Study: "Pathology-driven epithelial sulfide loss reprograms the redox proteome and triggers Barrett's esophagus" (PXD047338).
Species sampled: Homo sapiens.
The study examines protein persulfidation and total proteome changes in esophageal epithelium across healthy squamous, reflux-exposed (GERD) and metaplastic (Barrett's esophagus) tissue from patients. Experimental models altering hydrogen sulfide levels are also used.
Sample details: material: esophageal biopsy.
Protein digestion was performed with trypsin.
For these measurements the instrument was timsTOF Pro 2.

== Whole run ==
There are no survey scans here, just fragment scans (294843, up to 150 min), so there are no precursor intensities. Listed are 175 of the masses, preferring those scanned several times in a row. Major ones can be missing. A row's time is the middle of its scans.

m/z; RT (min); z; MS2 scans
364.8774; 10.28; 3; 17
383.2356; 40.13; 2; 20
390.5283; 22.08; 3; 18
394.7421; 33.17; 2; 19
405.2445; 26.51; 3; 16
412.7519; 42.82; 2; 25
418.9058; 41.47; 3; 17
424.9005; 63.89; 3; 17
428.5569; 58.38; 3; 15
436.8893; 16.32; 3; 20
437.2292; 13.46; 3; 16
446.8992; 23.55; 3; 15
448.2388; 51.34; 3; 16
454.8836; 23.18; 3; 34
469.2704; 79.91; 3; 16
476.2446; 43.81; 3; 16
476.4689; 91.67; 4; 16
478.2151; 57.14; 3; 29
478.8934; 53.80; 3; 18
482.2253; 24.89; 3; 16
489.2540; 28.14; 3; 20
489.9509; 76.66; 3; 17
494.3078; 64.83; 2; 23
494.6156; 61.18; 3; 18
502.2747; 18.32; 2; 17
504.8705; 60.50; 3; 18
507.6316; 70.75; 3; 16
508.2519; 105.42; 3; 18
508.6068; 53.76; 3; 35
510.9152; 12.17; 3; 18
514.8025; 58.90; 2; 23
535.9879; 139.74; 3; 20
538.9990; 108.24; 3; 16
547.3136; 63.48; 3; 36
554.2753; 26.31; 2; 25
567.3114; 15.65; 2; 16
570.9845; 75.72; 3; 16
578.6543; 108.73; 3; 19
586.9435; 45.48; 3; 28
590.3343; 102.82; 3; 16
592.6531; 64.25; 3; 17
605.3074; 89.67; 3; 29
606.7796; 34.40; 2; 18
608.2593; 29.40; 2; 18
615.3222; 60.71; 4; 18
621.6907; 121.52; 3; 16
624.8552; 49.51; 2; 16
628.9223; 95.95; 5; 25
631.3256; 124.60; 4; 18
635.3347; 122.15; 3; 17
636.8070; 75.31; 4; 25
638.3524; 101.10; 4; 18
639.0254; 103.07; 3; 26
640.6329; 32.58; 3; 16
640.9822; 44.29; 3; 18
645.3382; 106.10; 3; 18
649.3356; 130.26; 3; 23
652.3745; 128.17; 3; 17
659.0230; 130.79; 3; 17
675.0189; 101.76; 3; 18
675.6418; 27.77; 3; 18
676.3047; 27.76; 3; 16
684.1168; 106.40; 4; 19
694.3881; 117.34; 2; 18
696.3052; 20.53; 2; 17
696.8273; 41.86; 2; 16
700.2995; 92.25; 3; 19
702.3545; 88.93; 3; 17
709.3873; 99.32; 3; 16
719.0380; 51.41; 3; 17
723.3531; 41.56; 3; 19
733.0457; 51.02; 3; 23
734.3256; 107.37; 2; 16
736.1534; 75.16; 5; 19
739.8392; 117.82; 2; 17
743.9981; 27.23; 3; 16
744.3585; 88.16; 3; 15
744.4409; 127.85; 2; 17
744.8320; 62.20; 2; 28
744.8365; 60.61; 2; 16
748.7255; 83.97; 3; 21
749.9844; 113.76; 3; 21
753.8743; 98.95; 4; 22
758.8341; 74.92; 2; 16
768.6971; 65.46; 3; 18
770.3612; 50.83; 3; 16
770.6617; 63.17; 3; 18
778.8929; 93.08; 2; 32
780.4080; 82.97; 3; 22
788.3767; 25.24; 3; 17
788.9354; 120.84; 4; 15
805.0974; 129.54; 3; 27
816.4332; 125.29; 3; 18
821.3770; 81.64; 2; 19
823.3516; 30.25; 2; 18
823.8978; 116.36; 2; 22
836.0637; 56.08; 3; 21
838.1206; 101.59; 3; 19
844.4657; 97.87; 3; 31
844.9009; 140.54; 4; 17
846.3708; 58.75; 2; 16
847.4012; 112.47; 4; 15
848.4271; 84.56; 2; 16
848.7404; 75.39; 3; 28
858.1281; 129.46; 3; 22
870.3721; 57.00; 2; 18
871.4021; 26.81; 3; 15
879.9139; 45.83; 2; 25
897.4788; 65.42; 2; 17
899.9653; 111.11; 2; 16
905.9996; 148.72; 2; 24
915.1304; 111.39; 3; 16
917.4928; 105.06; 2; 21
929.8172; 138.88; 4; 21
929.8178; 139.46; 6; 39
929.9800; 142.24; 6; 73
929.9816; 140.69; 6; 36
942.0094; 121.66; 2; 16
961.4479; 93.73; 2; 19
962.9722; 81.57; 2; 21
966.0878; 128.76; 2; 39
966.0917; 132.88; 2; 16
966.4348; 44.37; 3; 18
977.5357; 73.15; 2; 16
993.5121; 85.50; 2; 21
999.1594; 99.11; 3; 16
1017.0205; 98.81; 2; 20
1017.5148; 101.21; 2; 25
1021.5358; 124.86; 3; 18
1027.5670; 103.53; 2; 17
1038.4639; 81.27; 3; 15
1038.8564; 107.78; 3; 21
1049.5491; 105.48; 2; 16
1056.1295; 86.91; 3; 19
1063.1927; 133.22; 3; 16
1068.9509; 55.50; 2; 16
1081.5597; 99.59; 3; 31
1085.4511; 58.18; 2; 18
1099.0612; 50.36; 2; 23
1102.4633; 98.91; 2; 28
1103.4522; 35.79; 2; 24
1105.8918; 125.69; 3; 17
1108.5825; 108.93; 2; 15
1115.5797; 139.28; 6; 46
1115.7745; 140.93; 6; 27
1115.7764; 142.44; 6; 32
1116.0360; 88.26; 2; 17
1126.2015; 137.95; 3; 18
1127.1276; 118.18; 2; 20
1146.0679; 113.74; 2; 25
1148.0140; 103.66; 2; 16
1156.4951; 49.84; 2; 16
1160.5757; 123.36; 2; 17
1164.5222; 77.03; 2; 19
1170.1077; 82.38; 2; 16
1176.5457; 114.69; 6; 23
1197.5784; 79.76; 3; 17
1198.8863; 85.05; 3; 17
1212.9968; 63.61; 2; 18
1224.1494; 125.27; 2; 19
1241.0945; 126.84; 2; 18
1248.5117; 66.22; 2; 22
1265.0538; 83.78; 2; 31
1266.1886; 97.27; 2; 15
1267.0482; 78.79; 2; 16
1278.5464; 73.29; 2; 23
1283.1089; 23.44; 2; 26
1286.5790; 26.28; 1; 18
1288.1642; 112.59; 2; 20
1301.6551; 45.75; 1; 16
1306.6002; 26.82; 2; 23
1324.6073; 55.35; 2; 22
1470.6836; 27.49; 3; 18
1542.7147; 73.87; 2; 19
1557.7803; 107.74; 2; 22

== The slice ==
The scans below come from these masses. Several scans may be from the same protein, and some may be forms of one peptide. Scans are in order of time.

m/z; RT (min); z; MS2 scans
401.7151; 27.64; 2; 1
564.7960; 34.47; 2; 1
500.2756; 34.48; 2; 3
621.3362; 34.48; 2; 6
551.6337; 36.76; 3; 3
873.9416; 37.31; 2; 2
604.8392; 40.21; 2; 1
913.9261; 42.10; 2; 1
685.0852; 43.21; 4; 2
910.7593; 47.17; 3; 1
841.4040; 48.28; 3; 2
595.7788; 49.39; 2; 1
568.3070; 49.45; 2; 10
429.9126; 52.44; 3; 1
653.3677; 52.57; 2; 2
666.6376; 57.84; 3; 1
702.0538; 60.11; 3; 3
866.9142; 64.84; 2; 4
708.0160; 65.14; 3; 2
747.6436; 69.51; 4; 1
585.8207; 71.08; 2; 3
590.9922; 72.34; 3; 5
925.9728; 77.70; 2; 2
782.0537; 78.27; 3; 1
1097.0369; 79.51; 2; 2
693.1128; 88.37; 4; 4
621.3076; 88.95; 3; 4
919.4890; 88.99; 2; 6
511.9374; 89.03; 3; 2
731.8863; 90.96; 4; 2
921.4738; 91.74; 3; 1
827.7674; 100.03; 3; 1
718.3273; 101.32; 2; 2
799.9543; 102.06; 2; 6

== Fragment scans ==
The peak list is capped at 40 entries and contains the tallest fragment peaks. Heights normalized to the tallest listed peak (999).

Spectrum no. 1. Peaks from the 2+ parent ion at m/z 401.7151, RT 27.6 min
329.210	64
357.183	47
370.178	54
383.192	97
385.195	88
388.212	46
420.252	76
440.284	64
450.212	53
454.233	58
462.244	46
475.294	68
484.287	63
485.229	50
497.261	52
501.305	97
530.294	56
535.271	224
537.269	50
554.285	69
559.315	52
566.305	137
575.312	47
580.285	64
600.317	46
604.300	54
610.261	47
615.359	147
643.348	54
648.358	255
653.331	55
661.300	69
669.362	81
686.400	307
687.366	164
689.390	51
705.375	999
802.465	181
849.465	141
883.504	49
Assignments: 383.192 [b4] | 420.252 [y4] | 454.233 [b5] | 535.271 [y5] | 537.269 [b6-H2O] | 648.358 [y6] | 687.366 [y7-H2O] | 705.375 [y7]
First choice: PGIDATTK (near certain, 99%)

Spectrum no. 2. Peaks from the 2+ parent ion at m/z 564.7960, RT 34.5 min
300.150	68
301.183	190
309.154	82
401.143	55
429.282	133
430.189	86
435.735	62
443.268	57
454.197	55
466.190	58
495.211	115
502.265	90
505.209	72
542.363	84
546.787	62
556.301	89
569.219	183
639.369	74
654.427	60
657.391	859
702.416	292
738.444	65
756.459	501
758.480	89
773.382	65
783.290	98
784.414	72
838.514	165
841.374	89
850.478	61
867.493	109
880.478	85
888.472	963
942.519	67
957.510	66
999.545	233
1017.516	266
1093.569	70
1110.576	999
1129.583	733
Assignments: 301.183 [y3] | 429.282 [y4] | 454.197 [b5-H2O] | 542.363 [y5] | 569.219 [b6-H2O] | 657.391 [y6] | 738.444 [y7-H2O] | 756.459 [y7] | 867.493 [y8-H2O] | 942.519 [y9] | 999.545 [y10]
First choice: EGGEVDLKGPK (near certain, 99%)

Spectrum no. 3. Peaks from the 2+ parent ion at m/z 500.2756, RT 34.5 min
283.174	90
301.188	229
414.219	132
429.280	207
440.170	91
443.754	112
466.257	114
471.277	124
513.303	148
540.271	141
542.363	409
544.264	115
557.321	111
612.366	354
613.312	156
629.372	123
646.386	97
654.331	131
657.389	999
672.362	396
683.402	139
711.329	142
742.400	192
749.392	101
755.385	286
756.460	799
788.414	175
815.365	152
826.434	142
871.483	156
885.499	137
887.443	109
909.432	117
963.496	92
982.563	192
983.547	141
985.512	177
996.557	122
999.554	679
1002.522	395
Compared with scan 2, the neutral mass is about 129.04 Da lighter. Shared peaks include scan 2's y3, y4, y5, y6 and y7.
Assignments: 283.174 [y3-H2O] | 301.188 [y3] | 429.280 [y4] | 542.363 [y5] | 657.389 [y6] | 756.460 [y7] | 885.499 [y8]
First choice: GGEVDLKGPK (near certain, 99%)

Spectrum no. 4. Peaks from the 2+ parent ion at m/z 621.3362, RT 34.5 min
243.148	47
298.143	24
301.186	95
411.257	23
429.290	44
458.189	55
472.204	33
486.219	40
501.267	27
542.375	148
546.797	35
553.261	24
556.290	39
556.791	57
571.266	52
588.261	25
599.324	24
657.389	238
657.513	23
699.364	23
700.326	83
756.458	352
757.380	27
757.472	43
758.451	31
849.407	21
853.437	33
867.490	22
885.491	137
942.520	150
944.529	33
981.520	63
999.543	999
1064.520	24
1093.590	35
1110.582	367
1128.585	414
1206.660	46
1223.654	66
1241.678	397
Compared with scan 2, the neutral mass is about 113.08 Da heavier. Recurring here: scan 2's y3, y6, y7, y9 and y10.
Assignments: 301.186 [y3] | 486.219 [b5] | 556.290 [y11-NH3++] | 657.389 [y6] | 756.458 [y7] | 867.490 [y8-H2O] | 885.491 [y8] | 942.520 [y9] | 981.520 [y10-H2O] | 999.543 [y10] | 1110.582 [y11-H2O] | 1128.585 [y11]
First choice: LEGGEVDLKGPK (near certain, 99%)

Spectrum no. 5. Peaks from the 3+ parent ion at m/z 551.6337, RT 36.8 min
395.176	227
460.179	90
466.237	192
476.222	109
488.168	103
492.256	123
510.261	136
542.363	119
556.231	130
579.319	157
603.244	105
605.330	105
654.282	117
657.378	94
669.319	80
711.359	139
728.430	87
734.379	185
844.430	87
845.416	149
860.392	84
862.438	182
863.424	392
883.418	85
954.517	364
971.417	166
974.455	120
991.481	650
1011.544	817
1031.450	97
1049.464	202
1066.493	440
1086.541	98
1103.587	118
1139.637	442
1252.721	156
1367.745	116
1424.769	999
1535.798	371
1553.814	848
Assignments: 542.363 [y5] | 728.430 [y7] | 954.517 [y9] | 1011.544 [y10] | 1139.637 [y11] | 1252.721 [y12] | 1367.745 [y13] | 1424.769 [y14] | 1535.798 [y15-H2O] | 1553.814 [y15]
First choice: VEGDLKGPEADIKGPK (near certain, 99%)

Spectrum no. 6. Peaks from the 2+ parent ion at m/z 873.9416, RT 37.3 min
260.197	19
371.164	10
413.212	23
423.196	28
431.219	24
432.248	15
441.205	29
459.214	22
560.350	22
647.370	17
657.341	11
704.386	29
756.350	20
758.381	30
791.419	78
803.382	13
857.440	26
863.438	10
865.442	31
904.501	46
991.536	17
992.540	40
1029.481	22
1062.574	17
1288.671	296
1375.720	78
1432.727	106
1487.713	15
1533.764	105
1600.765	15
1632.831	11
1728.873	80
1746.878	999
Assignments: 260.197 [y2] | 432.248 [y4] | 441.205 [b6-H2O] | 459.214 [b6] | 560.350 [y5] | 647.370 [y6] | 704.386 [y7] | 756.350 [b9] | 758.381 [y16-H2O++] | 791.419 [y8] | 865.442 [precursor-NH3++] | 904.501 [y9] | 991.536 [y10] | 1062.574 [y11] | 1288.671 [y13] | 1375.720 [y14] | 1432.727 [y15] | 1487.713 [b17] | 1533.764 [y16] | 1600.765 [b18] | 1632.831 [y17] | 1746.878 [precursor]
First choice: GGVTGSPEASISGSKGDLK (near certain, 99%)

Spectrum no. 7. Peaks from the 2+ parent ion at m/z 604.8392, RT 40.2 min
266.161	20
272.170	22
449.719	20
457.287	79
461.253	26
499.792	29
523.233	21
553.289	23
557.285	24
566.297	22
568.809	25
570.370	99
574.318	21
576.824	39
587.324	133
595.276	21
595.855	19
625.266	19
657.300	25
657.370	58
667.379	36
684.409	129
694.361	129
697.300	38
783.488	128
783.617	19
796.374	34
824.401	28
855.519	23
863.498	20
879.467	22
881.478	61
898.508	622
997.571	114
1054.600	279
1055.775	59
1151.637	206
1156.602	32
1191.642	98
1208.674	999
Assignments: 272.170 [y2] | 457.287 [y4] | 570.370 [y5] | 667.379 [y6-NH3] | 684.409 [y6] | 783.488 [y7] | 881.478 [y8-NH3] | 898.508 [y8] | 997.571 [y9] | 1054.600 [y10] | 1151.637 [y11] | 1208.674 [precursor]
First choice: GPGVDVNLKGPR (near certain, 99%)

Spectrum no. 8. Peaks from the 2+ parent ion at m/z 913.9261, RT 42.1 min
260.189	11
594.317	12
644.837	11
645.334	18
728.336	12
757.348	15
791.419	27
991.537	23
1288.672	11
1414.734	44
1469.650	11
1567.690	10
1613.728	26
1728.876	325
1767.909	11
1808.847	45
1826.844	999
Relative to scan 6, the neutral mass is about 79.97 Da heavier. Recurring here: scan 6's y8, y10 and y13. Moved by the same mass: that scan's y16 to 1613.728.
Assignments: 644.837 [y13++] | 728.336 [y14++] | 791.419 [y8] | 991.537 [y10] | 1288.672 [y13] | 1414.734 [y15-H3PO4] | 1613.728 [y16] | 1826.844 [precursor]
First choice: GGVTGS[+79.9663]PEASISGSKGDLK (very likely, 90%)

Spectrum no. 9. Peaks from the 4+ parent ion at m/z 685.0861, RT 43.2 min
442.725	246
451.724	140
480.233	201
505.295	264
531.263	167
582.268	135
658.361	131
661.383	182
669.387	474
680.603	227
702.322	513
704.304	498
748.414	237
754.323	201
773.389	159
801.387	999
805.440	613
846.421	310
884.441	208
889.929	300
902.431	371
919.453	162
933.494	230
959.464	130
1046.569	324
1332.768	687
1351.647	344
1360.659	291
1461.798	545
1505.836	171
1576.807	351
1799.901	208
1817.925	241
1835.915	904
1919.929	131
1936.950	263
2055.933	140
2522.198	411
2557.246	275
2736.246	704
Assignments: 442.725 [b8-H2O++] | 451.724 [b8++] | 480.233 [b9++] | 505.295 [y5] | 658.361 [y14-NH3++] | 661.383 [y7] | 702.322 [b6] | 748.414 [y8] | 773.389 [a7] | 801.387 [b7] | 805.440 [y9] | 846.421 [y17++] | 884.441 [b8-H2O] | 889.929 [y18++] | 902.431 [b8] | 933.494 [y10] | 959.464 [b9] | 1046.569 [y11] | 1332.768 [y14] | 1461.798 [y15] | 1576.807 [y16] | 1835.915 [y19] | 1919.929 [y20-NH3] | 1936.950 [y20] | 2522.198 [y25]
First choice: SKGHYEVTGSDDETGKLQGSGVSLASK (near certain, 99%)

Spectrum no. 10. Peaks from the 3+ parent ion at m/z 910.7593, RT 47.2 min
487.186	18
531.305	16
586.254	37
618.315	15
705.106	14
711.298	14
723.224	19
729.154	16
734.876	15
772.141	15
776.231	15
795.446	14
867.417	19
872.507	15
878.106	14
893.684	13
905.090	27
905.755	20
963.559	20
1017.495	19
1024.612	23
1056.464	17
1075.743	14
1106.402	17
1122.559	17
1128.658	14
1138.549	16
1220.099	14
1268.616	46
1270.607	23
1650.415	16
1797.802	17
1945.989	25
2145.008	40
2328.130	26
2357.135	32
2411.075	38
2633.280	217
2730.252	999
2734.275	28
Assignments: 487.186 [b4] | 531.305 [y11++] | 586.254 [b5] | 795.446 [y16++] | 878.106 [precursor-H3PO4+++] | 905.090 [precursor-NH3+++] | 1122.559 [y22++] | 1268.616 [y24++] | 1945.989 [y20-H3PO4] | 2145.008 [y21] | 2730.252 [precursor]
First choice: GHYEVTGS[+79.9663]DDETGKLQGSGVSLASKK (long shot, 25%) / GHYEVT[+79.9663]GSDDETGKLQGSGVSLASKK (long shot, 15%) / GHYEVTGSDDETGKLQGSGVS[+79.9663]LASKK (long shot, 5%) / GHYEVTGSDDETGKLQGSGVSLAS[+79.9663]KK (long shot, 5%) / something unlisted (toss-up, 50%)

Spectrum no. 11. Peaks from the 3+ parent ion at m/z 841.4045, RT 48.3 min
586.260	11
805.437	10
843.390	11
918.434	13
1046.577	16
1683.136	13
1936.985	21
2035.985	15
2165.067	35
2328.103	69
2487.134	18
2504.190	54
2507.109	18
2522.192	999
Relative to scan 9, this peptide measures about 215.12 Da lighter. The peaks in common include that scan's y9 and y11. Moved by the same mass: that scan's b7 to 586.260 (b5 here).
Assignments: 586.260 [b5] | 805.437 [y9] | 1046.577 [y11] | 2035.985 [y21] | 2165.067 [y22] | 2328.103 [y23] | 2522.192 [precursor]
First choice: GHYEVTGSDDETGKLQGSGVSLASK (very likely, 90%)

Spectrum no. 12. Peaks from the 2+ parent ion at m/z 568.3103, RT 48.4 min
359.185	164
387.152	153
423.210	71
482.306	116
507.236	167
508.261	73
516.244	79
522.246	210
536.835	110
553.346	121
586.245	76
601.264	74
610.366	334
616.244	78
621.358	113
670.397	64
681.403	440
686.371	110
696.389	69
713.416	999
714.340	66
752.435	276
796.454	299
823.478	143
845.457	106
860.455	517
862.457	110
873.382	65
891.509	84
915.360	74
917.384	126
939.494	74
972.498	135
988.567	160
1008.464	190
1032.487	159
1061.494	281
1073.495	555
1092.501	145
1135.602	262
Assignments: 423.210 [b3] | 696.389 [y6-NH3] | 713.416 [y6] | 796.454 [y7-CH4SO] | 860.455 [y7] | 972.498 [b8-NH3] | 988.567 [y8]
First choice: FKM[+15.9949]PEINIK (very likely, 90%)

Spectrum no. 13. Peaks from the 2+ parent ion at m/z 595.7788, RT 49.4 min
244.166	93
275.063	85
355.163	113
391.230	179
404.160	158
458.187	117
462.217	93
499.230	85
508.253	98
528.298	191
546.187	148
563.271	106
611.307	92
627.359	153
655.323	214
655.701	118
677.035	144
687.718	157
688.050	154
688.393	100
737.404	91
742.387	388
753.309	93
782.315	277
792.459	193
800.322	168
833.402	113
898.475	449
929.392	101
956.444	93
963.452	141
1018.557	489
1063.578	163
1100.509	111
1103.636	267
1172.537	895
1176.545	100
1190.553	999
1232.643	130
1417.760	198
Assignments: 244.166 [y2] | 391.230 [y3] | 499.230 [DVHF internal] | 546.187 [b5-H2O] | 627.359 [y5] | 742.387 [y6] | 782.315 [b7-H2O] | 800.322 [b7] | 898.475 [y8] | 1190.553 [precursor]
First choice: EM[+31.9898]GVDVHFPK (very likely, 90%)

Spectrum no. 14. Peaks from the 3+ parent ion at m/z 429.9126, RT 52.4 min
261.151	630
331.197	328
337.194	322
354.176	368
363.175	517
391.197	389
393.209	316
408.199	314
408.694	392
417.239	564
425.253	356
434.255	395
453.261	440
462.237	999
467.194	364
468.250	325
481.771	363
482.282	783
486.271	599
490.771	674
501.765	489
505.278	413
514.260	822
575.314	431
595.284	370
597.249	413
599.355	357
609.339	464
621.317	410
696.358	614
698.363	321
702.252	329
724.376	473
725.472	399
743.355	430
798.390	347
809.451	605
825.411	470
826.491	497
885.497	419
Assignments: 261.151 [y3] | 393.209 [b8-NH3++] | 417.239 [y5] | 462.237 [b5] | 468.250 [y6-H2O] | 481.771 [y11-H2O++] | 486.271 [y6] | 490.771 [y11++] | 505.278 [b11-H2O++] | 575.314 [b6] | 599.355 [y7] | 696.358 [y8-NH3] | 809.451 [y9-NH3]
First choice: VHAPGLNLS[-18.0106]GVGGK (toss-up, 40%) / something unlisted (toss-up, 60%)

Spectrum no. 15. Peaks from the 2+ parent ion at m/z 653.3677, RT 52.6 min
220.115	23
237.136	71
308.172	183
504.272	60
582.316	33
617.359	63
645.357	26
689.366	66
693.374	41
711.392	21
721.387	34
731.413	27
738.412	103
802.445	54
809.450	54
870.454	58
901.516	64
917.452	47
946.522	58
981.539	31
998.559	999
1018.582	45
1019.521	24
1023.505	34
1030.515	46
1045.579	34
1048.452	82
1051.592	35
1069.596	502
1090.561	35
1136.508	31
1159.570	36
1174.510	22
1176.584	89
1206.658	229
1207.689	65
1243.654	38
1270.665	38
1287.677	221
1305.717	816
Assignments: 237.136 [b2] | 308.172 [b3] | 504.272 [y6] | 617.359 [y7] | 689.366 [b7] | 731.413 [y8] | 802.445 [b8] | 901.516 [y10] | 946.522 [b10] | 981.539 [y11-NH3] | 998.559 [y11] | 1045.579 [b11] | 1051.592 [y12-H2O] | 1069.596 [y12] | 1206.658 [y13]
First choice: VHAPGLNLSGVGGK (near certain, 99%)

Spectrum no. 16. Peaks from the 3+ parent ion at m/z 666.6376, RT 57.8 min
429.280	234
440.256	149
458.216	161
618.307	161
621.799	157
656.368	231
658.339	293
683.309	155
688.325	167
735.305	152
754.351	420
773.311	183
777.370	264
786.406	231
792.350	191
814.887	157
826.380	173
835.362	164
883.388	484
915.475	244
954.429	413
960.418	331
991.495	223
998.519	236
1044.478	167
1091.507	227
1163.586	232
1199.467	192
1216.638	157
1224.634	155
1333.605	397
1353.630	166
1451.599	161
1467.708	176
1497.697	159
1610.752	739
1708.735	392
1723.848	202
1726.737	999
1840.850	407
Assignments: 429.280 [y4] | 621.799 [y13-H3PO4++] | 656.368 [y7-H3PO4] | 658.339 [b7] | 683.309 [y6] | 735.305 [y14++] | 754.351 [y7] | 814.887 [y17-H3PO4++] | 826.380 [b9-H2O] | 835.362 [y16++] | 883.388 [y8] | 954.429 [y9] | 1044.478 [b11] | 1451.599 [y14-H2O] | 1708.735 [y17-H2O] | 1726.737 [y17]
First choice: ASLGSLEGEAEAEASS[+79.9663]PKGK (likely, 80%) / ASLGSLEGEAEAEAS[+79.9663]SPKGK (long shot, 5%)

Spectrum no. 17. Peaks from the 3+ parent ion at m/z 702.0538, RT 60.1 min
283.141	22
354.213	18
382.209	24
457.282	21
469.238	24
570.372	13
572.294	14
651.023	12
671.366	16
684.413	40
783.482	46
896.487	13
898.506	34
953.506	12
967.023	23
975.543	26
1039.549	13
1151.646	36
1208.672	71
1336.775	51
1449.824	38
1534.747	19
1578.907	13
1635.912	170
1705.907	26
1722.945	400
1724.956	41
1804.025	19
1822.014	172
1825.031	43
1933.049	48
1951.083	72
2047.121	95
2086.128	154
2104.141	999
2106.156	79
Against scan 7, the neutral mass is about 895.48 Da heavier. Shared peaks include that scan's y4, y5, y6, y7, y8 and y11.
Assignments: 283.141 [b3] | 354.213 [a4] | 382.209 [b4] | 457.282 [y4] | 469.238 [b5] | 570.372 [y5] | 684.413 [y6] | 783.482 [y7] | 896.487 [b9] | 898.506 [y8] | 953.506 [b10] | 967.023 [y19-NH3++] | 975.543 [y19++] | 1151.646 [y11] | 1208.672 [y12] | 1336.775 [y13] | 1578.907 [y15] | 1635.912 [y16] | 1705.907 [y17-NH3] | 1722.945 [y17] | 1804.025 [y18-H2O] | 1822.014 [y18] | 1933.049 [y19-NH3] | 2047.121 [y20] | 2104.141 [precursor]
First choice: GPQVSGELKGPGVDVNLKGPR (near certain, 99%)

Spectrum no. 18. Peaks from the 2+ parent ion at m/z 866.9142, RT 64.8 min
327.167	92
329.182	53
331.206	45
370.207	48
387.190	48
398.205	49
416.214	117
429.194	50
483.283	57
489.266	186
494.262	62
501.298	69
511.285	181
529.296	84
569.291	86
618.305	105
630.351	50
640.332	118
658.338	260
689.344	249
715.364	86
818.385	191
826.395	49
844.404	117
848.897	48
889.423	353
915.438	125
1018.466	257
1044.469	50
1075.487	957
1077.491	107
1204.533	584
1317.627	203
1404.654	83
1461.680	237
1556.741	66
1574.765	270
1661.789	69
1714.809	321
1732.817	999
Assignments: 329.182 [b4] | 387.190 [GSLE internal] | 398.205 [b5-H2O] | 416.214 [b5] | 429.194 [LEGE internal] | 489.266 [y5] | 511.285 [b6-H2O] | 529.296 [b6] | 618.305 [y6] | 640.332 [b7-H2O] | 658.338 [b7] | 689.344 [y7] | 715.364 [b8] | 818.385 [y8] | 826.395 [b9-H2O] | 844.404 [b9] | 889.423 [y9] | 915.438 [b10] | 1018.466 [y10] | 1044.469 [b11] | 1075.487 [y11] | 1204.533 [y12] | 1317.627 [y13] | 1404.654 [y14] | 1461.680 [y15] | 1556.741 [y16-H2O] | 1574.765 [y16] | 1661.789 [y17] | 1732.817 [precursor]
First choice: ASLGSLEGEAEAEASSPK (near certain, 99%)

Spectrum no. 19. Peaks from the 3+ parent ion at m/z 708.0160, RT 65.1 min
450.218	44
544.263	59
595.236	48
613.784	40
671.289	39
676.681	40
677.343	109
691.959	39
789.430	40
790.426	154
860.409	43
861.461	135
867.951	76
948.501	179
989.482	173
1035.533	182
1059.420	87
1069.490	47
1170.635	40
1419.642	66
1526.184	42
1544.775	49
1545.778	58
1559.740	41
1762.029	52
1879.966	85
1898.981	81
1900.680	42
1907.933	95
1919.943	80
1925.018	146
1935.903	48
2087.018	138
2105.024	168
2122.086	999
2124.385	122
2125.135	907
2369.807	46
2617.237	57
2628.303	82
Assignments: 450.218 [y4] | 544.263 [b11++] | 677.343 [y6] | 790.426 [y7] | 861.461 [y8] | 867.951 [y16++] | 948.501 [y9] | 989.482 [y19++] | 1035.533 [y10] | 1069.490 [b11-H2O] | 1559.740 [b16]
First choice: GSGGEW[+3.9949]KGPQVSSALNLDTSK (long shot, 35%) / something unlisted (likely, 65%)

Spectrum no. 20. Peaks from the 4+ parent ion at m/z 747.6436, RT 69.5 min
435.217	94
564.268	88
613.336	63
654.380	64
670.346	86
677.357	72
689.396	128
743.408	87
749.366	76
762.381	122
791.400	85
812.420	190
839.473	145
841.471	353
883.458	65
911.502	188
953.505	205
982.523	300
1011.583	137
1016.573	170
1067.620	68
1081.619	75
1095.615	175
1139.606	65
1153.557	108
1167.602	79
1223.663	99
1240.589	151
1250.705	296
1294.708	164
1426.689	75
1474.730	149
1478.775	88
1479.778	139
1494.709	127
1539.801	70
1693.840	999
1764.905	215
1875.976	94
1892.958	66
Assignments: 435.217 [y5] | 564.268 [y6] | 670.346 [y14++] | 677.357 [y7] | 812.420 [b9] | 982.523 [b11] | 1067.620 [a12] | 1095.615 [b12] | 1153.557 [y12] | 1223.663 [b13] | 1240.589 [y13] | 1294.708 [b14] | 1426.689 [y15] | 1539.801 [y16] | 1693.840 [y18] | 1764.905 [y19] | 1892.958 [y20]
First choice: VEGGVKGGQIGLQAPGLSVSGPQGHLESGSGK (very likely, 90%)

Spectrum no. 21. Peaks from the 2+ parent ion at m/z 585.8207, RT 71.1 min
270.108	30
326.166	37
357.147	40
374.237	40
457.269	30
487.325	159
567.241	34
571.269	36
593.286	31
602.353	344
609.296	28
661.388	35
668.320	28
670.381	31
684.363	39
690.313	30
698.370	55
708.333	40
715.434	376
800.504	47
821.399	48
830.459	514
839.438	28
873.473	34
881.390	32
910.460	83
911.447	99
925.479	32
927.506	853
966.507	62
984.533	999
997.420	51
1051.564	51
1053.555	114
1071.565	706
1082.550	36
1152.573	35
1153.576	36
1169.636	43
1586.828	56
Assignments: 270.108 [GPD internal] | 374.237 [y3] | 487.325 [y4] | 602.353 [y5] | 668.320 [PDLDLN internal] | 715.434 [y6] | 830.459 [y7] | 911.447 [b9] | 927.506 [y8] | 966.507 [y9-H2O] | 984.533 [y9] | 1053.555 [y10-H2O] | 1071.565 [y10]
First choice: VSGPDLDLNLK (near certain, 99%)

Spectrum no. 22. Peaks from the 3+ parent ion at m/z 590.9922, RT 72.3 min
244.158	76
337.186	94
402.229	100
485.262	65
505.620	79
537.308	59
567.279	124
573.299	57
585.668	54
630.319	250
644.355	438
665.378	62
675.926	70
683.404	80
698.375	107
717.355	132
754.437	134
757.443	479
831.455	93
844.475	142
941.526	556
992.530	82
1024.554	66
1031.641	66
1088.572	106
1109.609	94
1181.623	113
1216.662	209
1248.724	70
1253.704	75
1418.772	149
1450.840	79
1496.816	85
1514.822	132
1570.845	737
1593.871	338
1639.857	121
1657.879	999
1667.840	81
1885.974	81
Assignments: 337.186 [b4-H2O] | 402.229 [y4] | 537.308 [b6-H2O] | 644.355 [y6] | 665.378 [y12++] | 683.404 [b7] | 757.443 [y7] | 844.475 [y8] | 941.526 [y9] | 1088.572 [y10] | 1109.609 [b11-H2O] | 1216.662 [y11] | 1496.816 [y14-NH3] | 1570.845 [y15] | 1593.871 [y16-CH4SO] | 1639.857 [y16-H2O] | 1657.879 [y16]
First choice: LSGPSLKM[+15.9949]PSLEISAPK (near certain, 99%)

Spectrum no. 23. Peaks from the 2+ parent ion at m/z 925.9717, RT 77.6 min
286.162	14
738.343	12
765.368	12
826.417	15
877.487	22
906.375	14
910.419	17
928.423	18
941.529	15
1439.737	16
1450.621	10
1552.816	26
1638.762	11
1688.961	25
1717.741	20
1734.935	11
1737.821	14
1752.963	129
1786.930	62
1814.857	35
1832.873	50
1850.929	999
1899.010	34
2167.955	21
Assignments: 910.419 [b8] | 941.529 [y9] | 1552.816 [y15-H3PO4] | 1737.821 [y16] | 1850.929 [precursor]
First choice: LSGPS[+79.9663]LKM[+15.9949]PSLEISAPK (long shot, 15%) / LS[+79.9663]GPSLKM[+15.9949]PSLEISAPK (long shot, 15%) / something unlisted (likely, 70%)

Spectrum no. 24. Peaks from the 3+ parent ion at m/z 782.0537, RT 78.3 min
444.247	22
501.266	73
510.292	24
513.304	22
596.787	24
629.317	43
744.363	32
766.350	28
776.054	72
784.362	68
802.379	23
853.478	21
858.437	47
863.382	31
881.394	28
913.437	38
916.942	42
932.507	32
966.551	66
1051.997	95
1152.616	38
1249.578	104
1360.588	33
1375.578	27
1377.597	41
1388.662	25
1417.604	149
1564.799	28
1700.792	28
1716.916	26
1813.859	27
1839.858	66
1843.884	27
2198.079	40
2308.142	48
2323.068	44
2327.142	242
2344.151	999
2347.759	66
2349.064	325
Assignments: 444.247 [y4] | 501.266 [y5] | 513.304 [b5] | 629.317 [y6] | 744.363 [b15++] | 766.350 [y15-NH3++] | 776.054 [precursor-H2O+++] | 853.478 [b9] | 858.437 [b17++] | 913.437 [b18-H2O++] | 966.551 [b10] | 1051.997 [y21++] | 1152.616 [b12] | 1249.578 [y12] | 1360.588 [y13-H2O] | 1388.662 [b14] | 1813.859 [y18-H2O] | 1843.884 [b18] | 2198.079 [b22] | 2344.151 [precursor]
First choice: IKGDVPSVGLEGPDVDLQGPEAK with an aluminium ion in place of three protons (+23.958 Da); the site is not settled (very likely, 90%)

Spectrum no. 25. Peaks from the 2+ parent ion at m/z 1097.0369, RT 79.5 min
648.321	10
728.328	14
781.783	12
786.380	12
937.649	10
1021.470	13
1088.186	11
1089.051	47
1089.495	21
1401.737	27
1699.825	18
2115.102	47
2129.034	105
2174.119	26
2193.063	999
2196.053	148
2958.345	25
Assignments: 1401.737 [y13] | 2193.063 [precursor]
First choice: GPAFNM[+15.9949]ASPESDFGINLKGPK (toss-up, 60%) / something unlisted (toss-up, 40%)

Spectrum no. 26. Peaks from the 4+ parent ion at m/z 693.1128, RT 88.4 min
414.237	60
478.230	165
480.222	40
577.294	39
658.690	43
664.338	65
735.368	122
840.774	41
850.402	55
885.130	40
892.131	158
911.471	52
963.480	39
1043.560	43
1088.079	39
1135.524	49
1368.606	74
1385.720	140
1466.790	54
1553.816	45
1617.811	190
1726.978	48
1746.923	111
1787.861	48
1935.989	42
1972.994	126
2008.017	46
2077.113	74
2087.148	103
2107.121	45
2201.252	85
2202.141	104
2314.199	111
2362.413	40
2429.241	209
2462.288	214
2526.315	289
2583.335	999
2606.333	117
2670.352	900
Against scan 21, this peptide measures about 1598.80 Da heavier. Moved by the same mass: that scan's y6 to 2314.199 (y22 here), y7 to 2429.241 (y23 here), y8 to 2526.315 (y24 here), y9 to 2583.335 (y25 here), y10 to 2670.352 (y26 here).
Assignments: 478.230 [y4] | 577.294 [y5] | 664.338 [y6] | 735.368 [y7] | 850.402 [y8] | 963.480 [y9] | 1043.560 [y20++] | 1088.079 [b22-H2O++] | 1135.524 [y11] | 1553.816 [y16-CH4SO] | 1617.811 [y16] | 2314.199 [y22] | 2429.241 [y23] | 2526.315 [y24] | 2583.335 [y25] | 2606.333 [b26-NH3] | 2670.352 [y26]
First choice: VSGPDLDLNLKGPSLKGDLDASVPSM[+15.9949]K (near certain, 99%)

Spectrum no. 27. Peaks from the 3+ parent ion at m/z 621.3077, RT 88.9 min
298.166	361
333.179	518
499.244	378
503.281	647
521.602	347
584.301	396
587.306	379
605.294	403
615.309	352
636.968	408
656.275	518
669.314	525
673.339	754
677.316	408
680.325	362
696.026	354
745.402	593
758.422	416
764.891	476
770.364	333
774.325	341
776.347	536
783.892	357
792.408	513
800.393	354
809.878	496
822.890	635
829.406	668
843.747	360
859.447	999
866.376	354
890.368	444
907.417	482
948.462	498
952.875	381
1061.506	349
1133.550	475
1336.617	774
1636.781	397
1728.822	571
Assignments: 333.179 [y3] | 503.281 [y5] | 615.309 [precursor-H2O+++] | 656.275 [y6] | 866.376 [y8-NH3] | 1336.617 [y13]
First choice: VQANLGAPDINIEGLDAK and an aluminium ion in place of three protons (+23.958 Da), position not fixed by the fragments (toss-up, 40%) / something unlisted (toss-up, 60%)

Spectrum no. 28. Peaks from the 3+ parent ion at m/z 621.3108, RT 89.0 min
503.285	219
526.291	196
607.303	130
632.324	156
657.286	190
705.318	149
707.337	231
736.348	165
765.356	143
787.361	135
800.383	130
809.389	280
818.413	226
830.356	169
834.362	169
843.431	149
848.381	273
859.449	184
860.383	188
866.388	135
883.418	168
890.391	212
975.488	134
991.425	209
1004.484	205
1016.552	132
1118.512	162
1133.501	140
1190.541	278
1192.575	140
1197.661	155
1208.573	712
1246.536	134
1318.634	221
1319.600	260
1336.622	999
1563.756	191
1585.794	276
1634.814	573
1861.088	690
Assignments: 503.285 [y5] | 526.291 [b5] | 632.324 [y6] | 809.389 [y16-NH3++] | 859.449 [y8] | 890.391 [b9] | 1208.573 [y11] | 1318.634 [y13-H2O] | 1319.600 [y13-NH3] | 1336.622 [y13] | 1563.756 [y15] | 1634.814 [y16]
First choice: VQANLGAPDINIEGLDAK + an aluminium ion in place of three protons (+23.958 Da) (site open) (toss-up, 40%) / something unlisted (toss-up, 60%)

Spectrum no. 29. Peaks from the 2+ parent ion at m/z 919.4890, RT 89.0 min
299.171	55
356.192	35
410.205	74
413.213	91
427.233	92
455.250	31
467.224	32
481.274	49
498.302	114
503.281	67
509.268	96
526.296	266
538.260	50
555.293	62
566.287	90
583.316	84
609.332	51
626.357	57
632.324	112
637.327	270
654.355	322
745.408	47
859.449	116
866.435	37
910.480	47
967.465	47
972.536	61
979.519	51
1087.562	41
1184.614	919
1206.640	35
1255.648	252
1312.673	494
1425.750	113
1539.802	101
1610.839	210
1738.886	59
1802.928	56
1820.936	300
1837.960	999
Assignments: 299.171 [b3] | 356.192 [ANLG internal] | 413.213 [b4] | 498.302 [a5] | 503.281 [y5] | 509.268 [b5-NH3] | 526.296 [b5] | 566.287 [b6-NH3] | 583.316 [b6] | 626.357 [a7] | 632.324 [y6] | 637.327 [b7-NH3] | 654.355 [b7] | 745.408 [y7] | 859.449 [y8] | 866.435 [b9] | 910.480 [precursor-H2O++] | 972.536 [y9] | 979.519 [b10] | 1087.562 [y10] | 1184.614 [y11] | 1206.640 [b12] | 1255.648 [y12] | 1312.673 [y13] | 1425.750 [y14] | 1539.802 [y15] | 1610.839 [y16] | 1738.886 [y17] | 1837.960 [precursor]
First choice: VQANLGAPDINIEGLDAK (near certain, 99%)

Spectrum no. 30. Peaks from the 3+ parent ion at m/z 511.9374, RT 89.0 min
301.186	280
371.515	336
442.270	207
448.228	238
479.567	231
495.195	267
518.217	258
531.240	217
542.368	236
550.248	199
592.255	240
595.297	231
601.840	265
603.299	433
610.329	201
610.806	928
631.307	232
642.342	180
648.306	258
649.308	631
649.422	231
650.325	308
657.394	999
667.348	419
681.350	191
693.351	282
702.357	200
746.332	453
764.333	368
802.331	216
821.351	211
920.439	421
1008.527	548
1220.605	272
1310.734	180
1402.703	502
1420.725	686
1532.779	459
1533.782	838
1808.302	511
Assignments: 301.186 [y3] | 542.368 [y5] | 550.248 [b5] | 610.806 [y11++] | 631.307 [b6-H2O] | 649.308 [b6] | 657.394 [y6] | 667.348 [y12++] | 702.357 [y13-NH3++] | 746.332 [b7-H2O] | 764.333 [b7] | 1220.605 [y11] | 1402.703 [y13-H2O] | 1420.725 [y13]
First choice: ISIPDVDLDLKGPK + an aluminium ion in place of three protons (+23.958 Da) (site open) (very likely, 90%)

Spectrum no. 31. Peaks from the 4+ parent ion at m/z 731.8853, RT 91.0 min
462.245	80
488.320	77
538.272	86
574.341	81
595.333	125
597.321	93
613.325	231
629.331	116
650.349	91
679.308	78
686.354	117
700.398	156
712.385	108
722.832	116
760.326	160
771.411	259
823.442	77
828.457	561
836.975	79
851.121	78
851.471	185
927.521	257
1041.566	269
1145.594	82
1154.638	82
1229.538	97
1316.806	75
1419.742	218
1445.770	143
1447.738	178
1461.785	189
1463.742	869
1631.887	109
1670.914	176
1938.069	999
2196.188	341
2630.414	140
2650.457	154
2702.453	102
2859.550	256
Assignments: 488.320 [y4] | 595.333 [y17+++] | 700.398 [y6] | 760.326 [b8] | 828.457 [y8] | 927.521 [y9] | 1041.566 [y10] | 1154.638 [y11] | 1670.914 [y16] | 1938.069 [y19]
First choice: M[+15.9949]QVGGDGVKVPGIDATTKLNVGAPDVTLR (very likely, 90%)

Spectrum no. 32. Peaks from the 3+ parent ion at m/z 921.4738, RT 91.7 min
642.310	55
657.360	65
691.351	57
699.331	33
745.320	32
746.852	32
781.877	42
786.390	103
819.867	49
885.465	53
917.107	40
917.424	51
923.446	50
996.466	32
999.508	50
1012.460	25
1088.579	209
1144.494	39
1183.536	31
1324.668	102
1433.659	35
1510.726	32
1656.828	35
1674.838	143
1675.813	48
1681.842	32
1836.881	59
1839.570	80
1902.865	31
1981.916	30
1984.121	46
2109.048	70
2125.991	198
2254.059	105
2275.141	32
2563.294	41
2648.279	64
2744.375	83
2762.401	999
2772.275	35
Assignments: 1088.579 [y10] | 1433.659 [b15] | 1656.828 [b17-H2O] | 1674.838 [b17] | 2762.401 [precursor]
First choice: LSSSSSNDSGNKVGIQLPEVELSVSTK (toss-up, 60%) / something unlisted (toss-up, 40%)

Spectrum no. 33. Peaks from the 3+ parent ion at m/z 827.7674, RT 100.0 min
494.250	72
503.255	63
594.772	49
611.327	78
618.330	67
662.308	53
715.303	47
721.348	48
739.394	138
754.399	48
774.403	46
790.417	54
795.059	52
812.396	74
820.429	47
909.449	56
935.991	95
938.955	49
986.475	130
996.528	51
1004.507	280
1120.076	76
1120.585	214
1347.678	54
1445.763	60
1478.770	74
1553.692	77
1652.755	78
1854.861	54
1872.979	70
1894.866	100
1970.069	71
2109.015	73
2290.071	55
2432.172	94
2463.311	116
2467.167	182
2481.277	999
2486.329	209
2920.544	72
Assignments: 494.250 [y9-NH3++] | 721.348 [y6] | 739.394 [b15++] | 820.429 [y7] | 935.991 [y18++] | 986.475 [y9-H2O] | 996.528 [b10] | 1004.507 [y9] | 1120.076 [y22++] | 1347.678 [b14-NH3] | 1478.770 [y15-CH4SO] | 1970.069 [y19] | 2481.277 [precursor]
First choice: LEGPDVSLKGPGVDLPSVNLSM[+15.9949]P[+15.9949]K (long shot, 35%) / something unlisted (likely, 65%)

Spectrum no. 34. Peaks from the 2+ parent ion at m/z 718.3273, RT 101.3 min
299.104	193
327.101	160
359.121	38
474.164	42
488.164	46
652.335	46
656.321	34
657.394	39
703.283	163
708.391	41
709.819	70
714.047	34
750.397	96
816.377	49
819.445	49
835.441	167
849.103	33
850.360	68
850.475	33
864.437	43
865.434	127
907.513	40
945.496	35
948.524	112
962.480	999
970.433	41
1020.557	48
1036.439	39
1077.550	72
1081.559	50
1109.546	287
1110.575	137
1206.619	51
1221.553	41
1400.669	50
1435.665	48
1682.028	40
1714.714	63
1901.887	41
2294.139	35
Assignments: 299.104 [a2] | 327.101 [b2] | 474.164 [b3] | 709.819 [precursor-NH3++] | 750.397 [y6] | 865.434 [y7] | 962.480 [y8] | 1109.546 [y9]
First choice: M[+31.9898]YFPDVEFDIK (toss-up, 40%) / something unlisted (toss-up, 60%)

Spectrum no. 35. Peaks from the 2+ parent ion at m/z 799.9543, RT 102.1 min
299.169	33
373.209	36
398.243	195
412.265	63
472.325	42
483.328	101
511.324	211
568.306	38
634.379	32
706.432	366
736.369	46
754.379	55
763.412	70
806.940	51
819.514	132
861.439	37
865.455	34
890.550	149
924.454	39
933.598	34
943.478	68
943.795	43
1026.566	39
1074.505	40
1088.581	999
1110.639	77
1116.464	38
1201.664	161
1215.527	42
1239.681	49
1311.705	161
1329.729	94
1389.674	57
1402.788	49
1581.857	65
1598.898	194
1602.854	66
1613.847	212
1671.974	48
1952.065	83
Assignments: 299.169 [GIQ internal] | 373.209 [y7-H2O++] | 398.243 [b4] | 483.328 [a5] | 511.324 [b5] | 634.379 [y6] | 763.412 [y7] | 1088.581 [y10] | 1201.664 [y11] | 1311.705 [y12-H2O] | 1329.729 [y12] | 1598.898 [precursor]
First choice: VGIQLPEVELSVSTK (very likely, 90%)
Probable co-eluting peptide: TTGIVM[+15.9949]DSGDGVTHTVPIYEGYALPHAILR, 4+, precursor 800.66. Ions: 472.325 [y4] | 706.432 [y6] | 1110.639 [y10] | 1239.681 [y11]

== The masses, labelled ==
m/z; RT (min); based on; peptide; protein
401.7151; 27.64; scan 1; PGIDATTK; AHNAK
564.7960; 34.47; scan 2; EGGEVDLKGPK; AHNAK
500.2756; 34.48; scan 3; GGEVDLKGPK; AHNAK
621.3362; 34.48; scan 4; LEGGEVDLKGPK; AHNAK
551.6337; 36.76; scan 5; VEGDLKGPEADIKGPK; AHNAK
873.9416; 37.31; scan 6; GGVTGSPEASISGSKGDLK; AHNAK
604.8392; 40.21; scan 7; GPGVDVNLKGPR; AHNAK
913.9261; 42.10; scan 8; GGVTGS[+79.9663]PEASISGSKGDLK; AHNAK
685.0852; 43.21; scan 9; SKGHYEVTGSDDETGKLQGSGVSLASK; AHNAK
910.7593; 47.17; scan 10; GHYEVTGS[+79.9663]DDETGKLQGSGVSLASKK (only a guess); AHNAK, if the peptide is right
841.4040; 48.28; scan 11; GHYEVTGSDDETGKLQGSGVSLASK; AHNAK
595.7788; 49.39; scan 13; EM[+31.9898]GVDVHFPK; AHNAK
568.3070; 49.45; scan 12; FKM[+15.9949]PEINIK; AHNAK
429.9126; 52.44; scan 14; VHAPGLNLS[-18.0106]GVGGK (only a guess); AHNAK, if the peptide is right
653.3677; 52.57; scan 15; VHAPGLNLSGVGGK; AHNAK
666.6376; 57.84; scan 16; ASLGSLEGEAEAEASS[+79.9663]PKGK (site uncertain); AHNAK
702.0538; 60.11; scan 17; GPQVSGELKGPGVDVNLKGPR; AHNAK
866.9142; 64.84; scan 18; ASLGSLEGEAEAEASSPK; AHNAK
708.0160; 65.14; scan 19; GSGGEW[+3.9949]KGPQVSSALNLDTSK (only a guess); AHNAK, if the peptide is right
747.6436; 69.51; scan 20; VEGGVKGGQIGLQAPGLSVSGPQGHLESGSGK; AHNAK
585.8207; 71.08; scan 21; VSGPDLDLNLK; AHNAK
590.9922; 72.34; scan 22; LSGPSLKM[+15.9949]PSLEISAPK; AHNAK
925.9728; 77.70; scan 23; LSGPS[+79.9663]LKM[+15.9949]PSLEISAPK (only a guess); AHNAK, if the peptide is right
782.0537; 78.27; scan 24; IKGDVPSVGLEGPDVDLQGPEAK plus an aluminium ion in place of three protons (+23.958 Da), site not determined; AHNAK
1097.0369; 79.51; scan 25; GPAFNM[+15.9949]ASPESDFGINLKGPK (uncertain); AHNAK, if the peptide is right
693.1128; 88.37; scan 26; VSGPDLDLNLKGPSLKGDLDASVPSM[+15.9949]K; AHNAK
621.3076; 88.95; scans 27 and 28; VQANLGAPDINIEGLDAK plus an aluminium ion in place of three protons (+23.958 Da), site not determined (only a guess); AHNAK, if the peptide is right
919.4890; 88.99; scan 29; VQANLGAPDINIEGLDAK; AHNAK
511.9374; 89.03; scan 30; ISIPDVDLDLKGPK with an aluminium ion in place of three protons (+23.958 Da) (unlocalised); AHNAK
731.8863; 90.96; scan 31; M[+15.9949]QVGGDGVKVPGIDATTKLNVGAPDVTLR; AHNAK
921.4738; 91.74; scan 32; LSSSSSNDSGNKVGIQLPEVELSVSTK (uncertain); AHNAK, if the peptide is right
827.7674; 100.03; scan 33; LEGPDVSLKGPGVDLPSVNLSM[+15.9949]P[+15.9949]K (only a guess); AHNAK, if the peptide is right
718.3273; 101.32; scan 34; M[+31.9898]YFPDVEFDIK (only a guess); AHNAK, if the peptide is right
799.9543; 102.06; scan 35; VGIQLPEVELSVSTK; AHNAK

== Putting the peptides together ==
- Scans 1, 2, 3, 4, 5, 6, 7, 8, 9, 11, 12, 13, 15, 16, 17, 18, 20, 21, 22, 24, 26, 29, 30, 31 and 35: 24 peptides of Neuroblast differentiation-associated protein AHNAK (AHNAK, Q09666). These scans cover residues 4746-4761, 4837-4845, 4849-4862, 4899-4915, 4937-4948, 5164-5181, 5208-5230, 5297-5366, 5426-5446, 5624-5655, 5677-5686, 5726-5744, 5748-5767, 5832-5858 and 5874-5888 of its 5890 residues. Scans 10, 14, 19, 23, 25, 27, 28, 32, 33 and 34 may belong here too.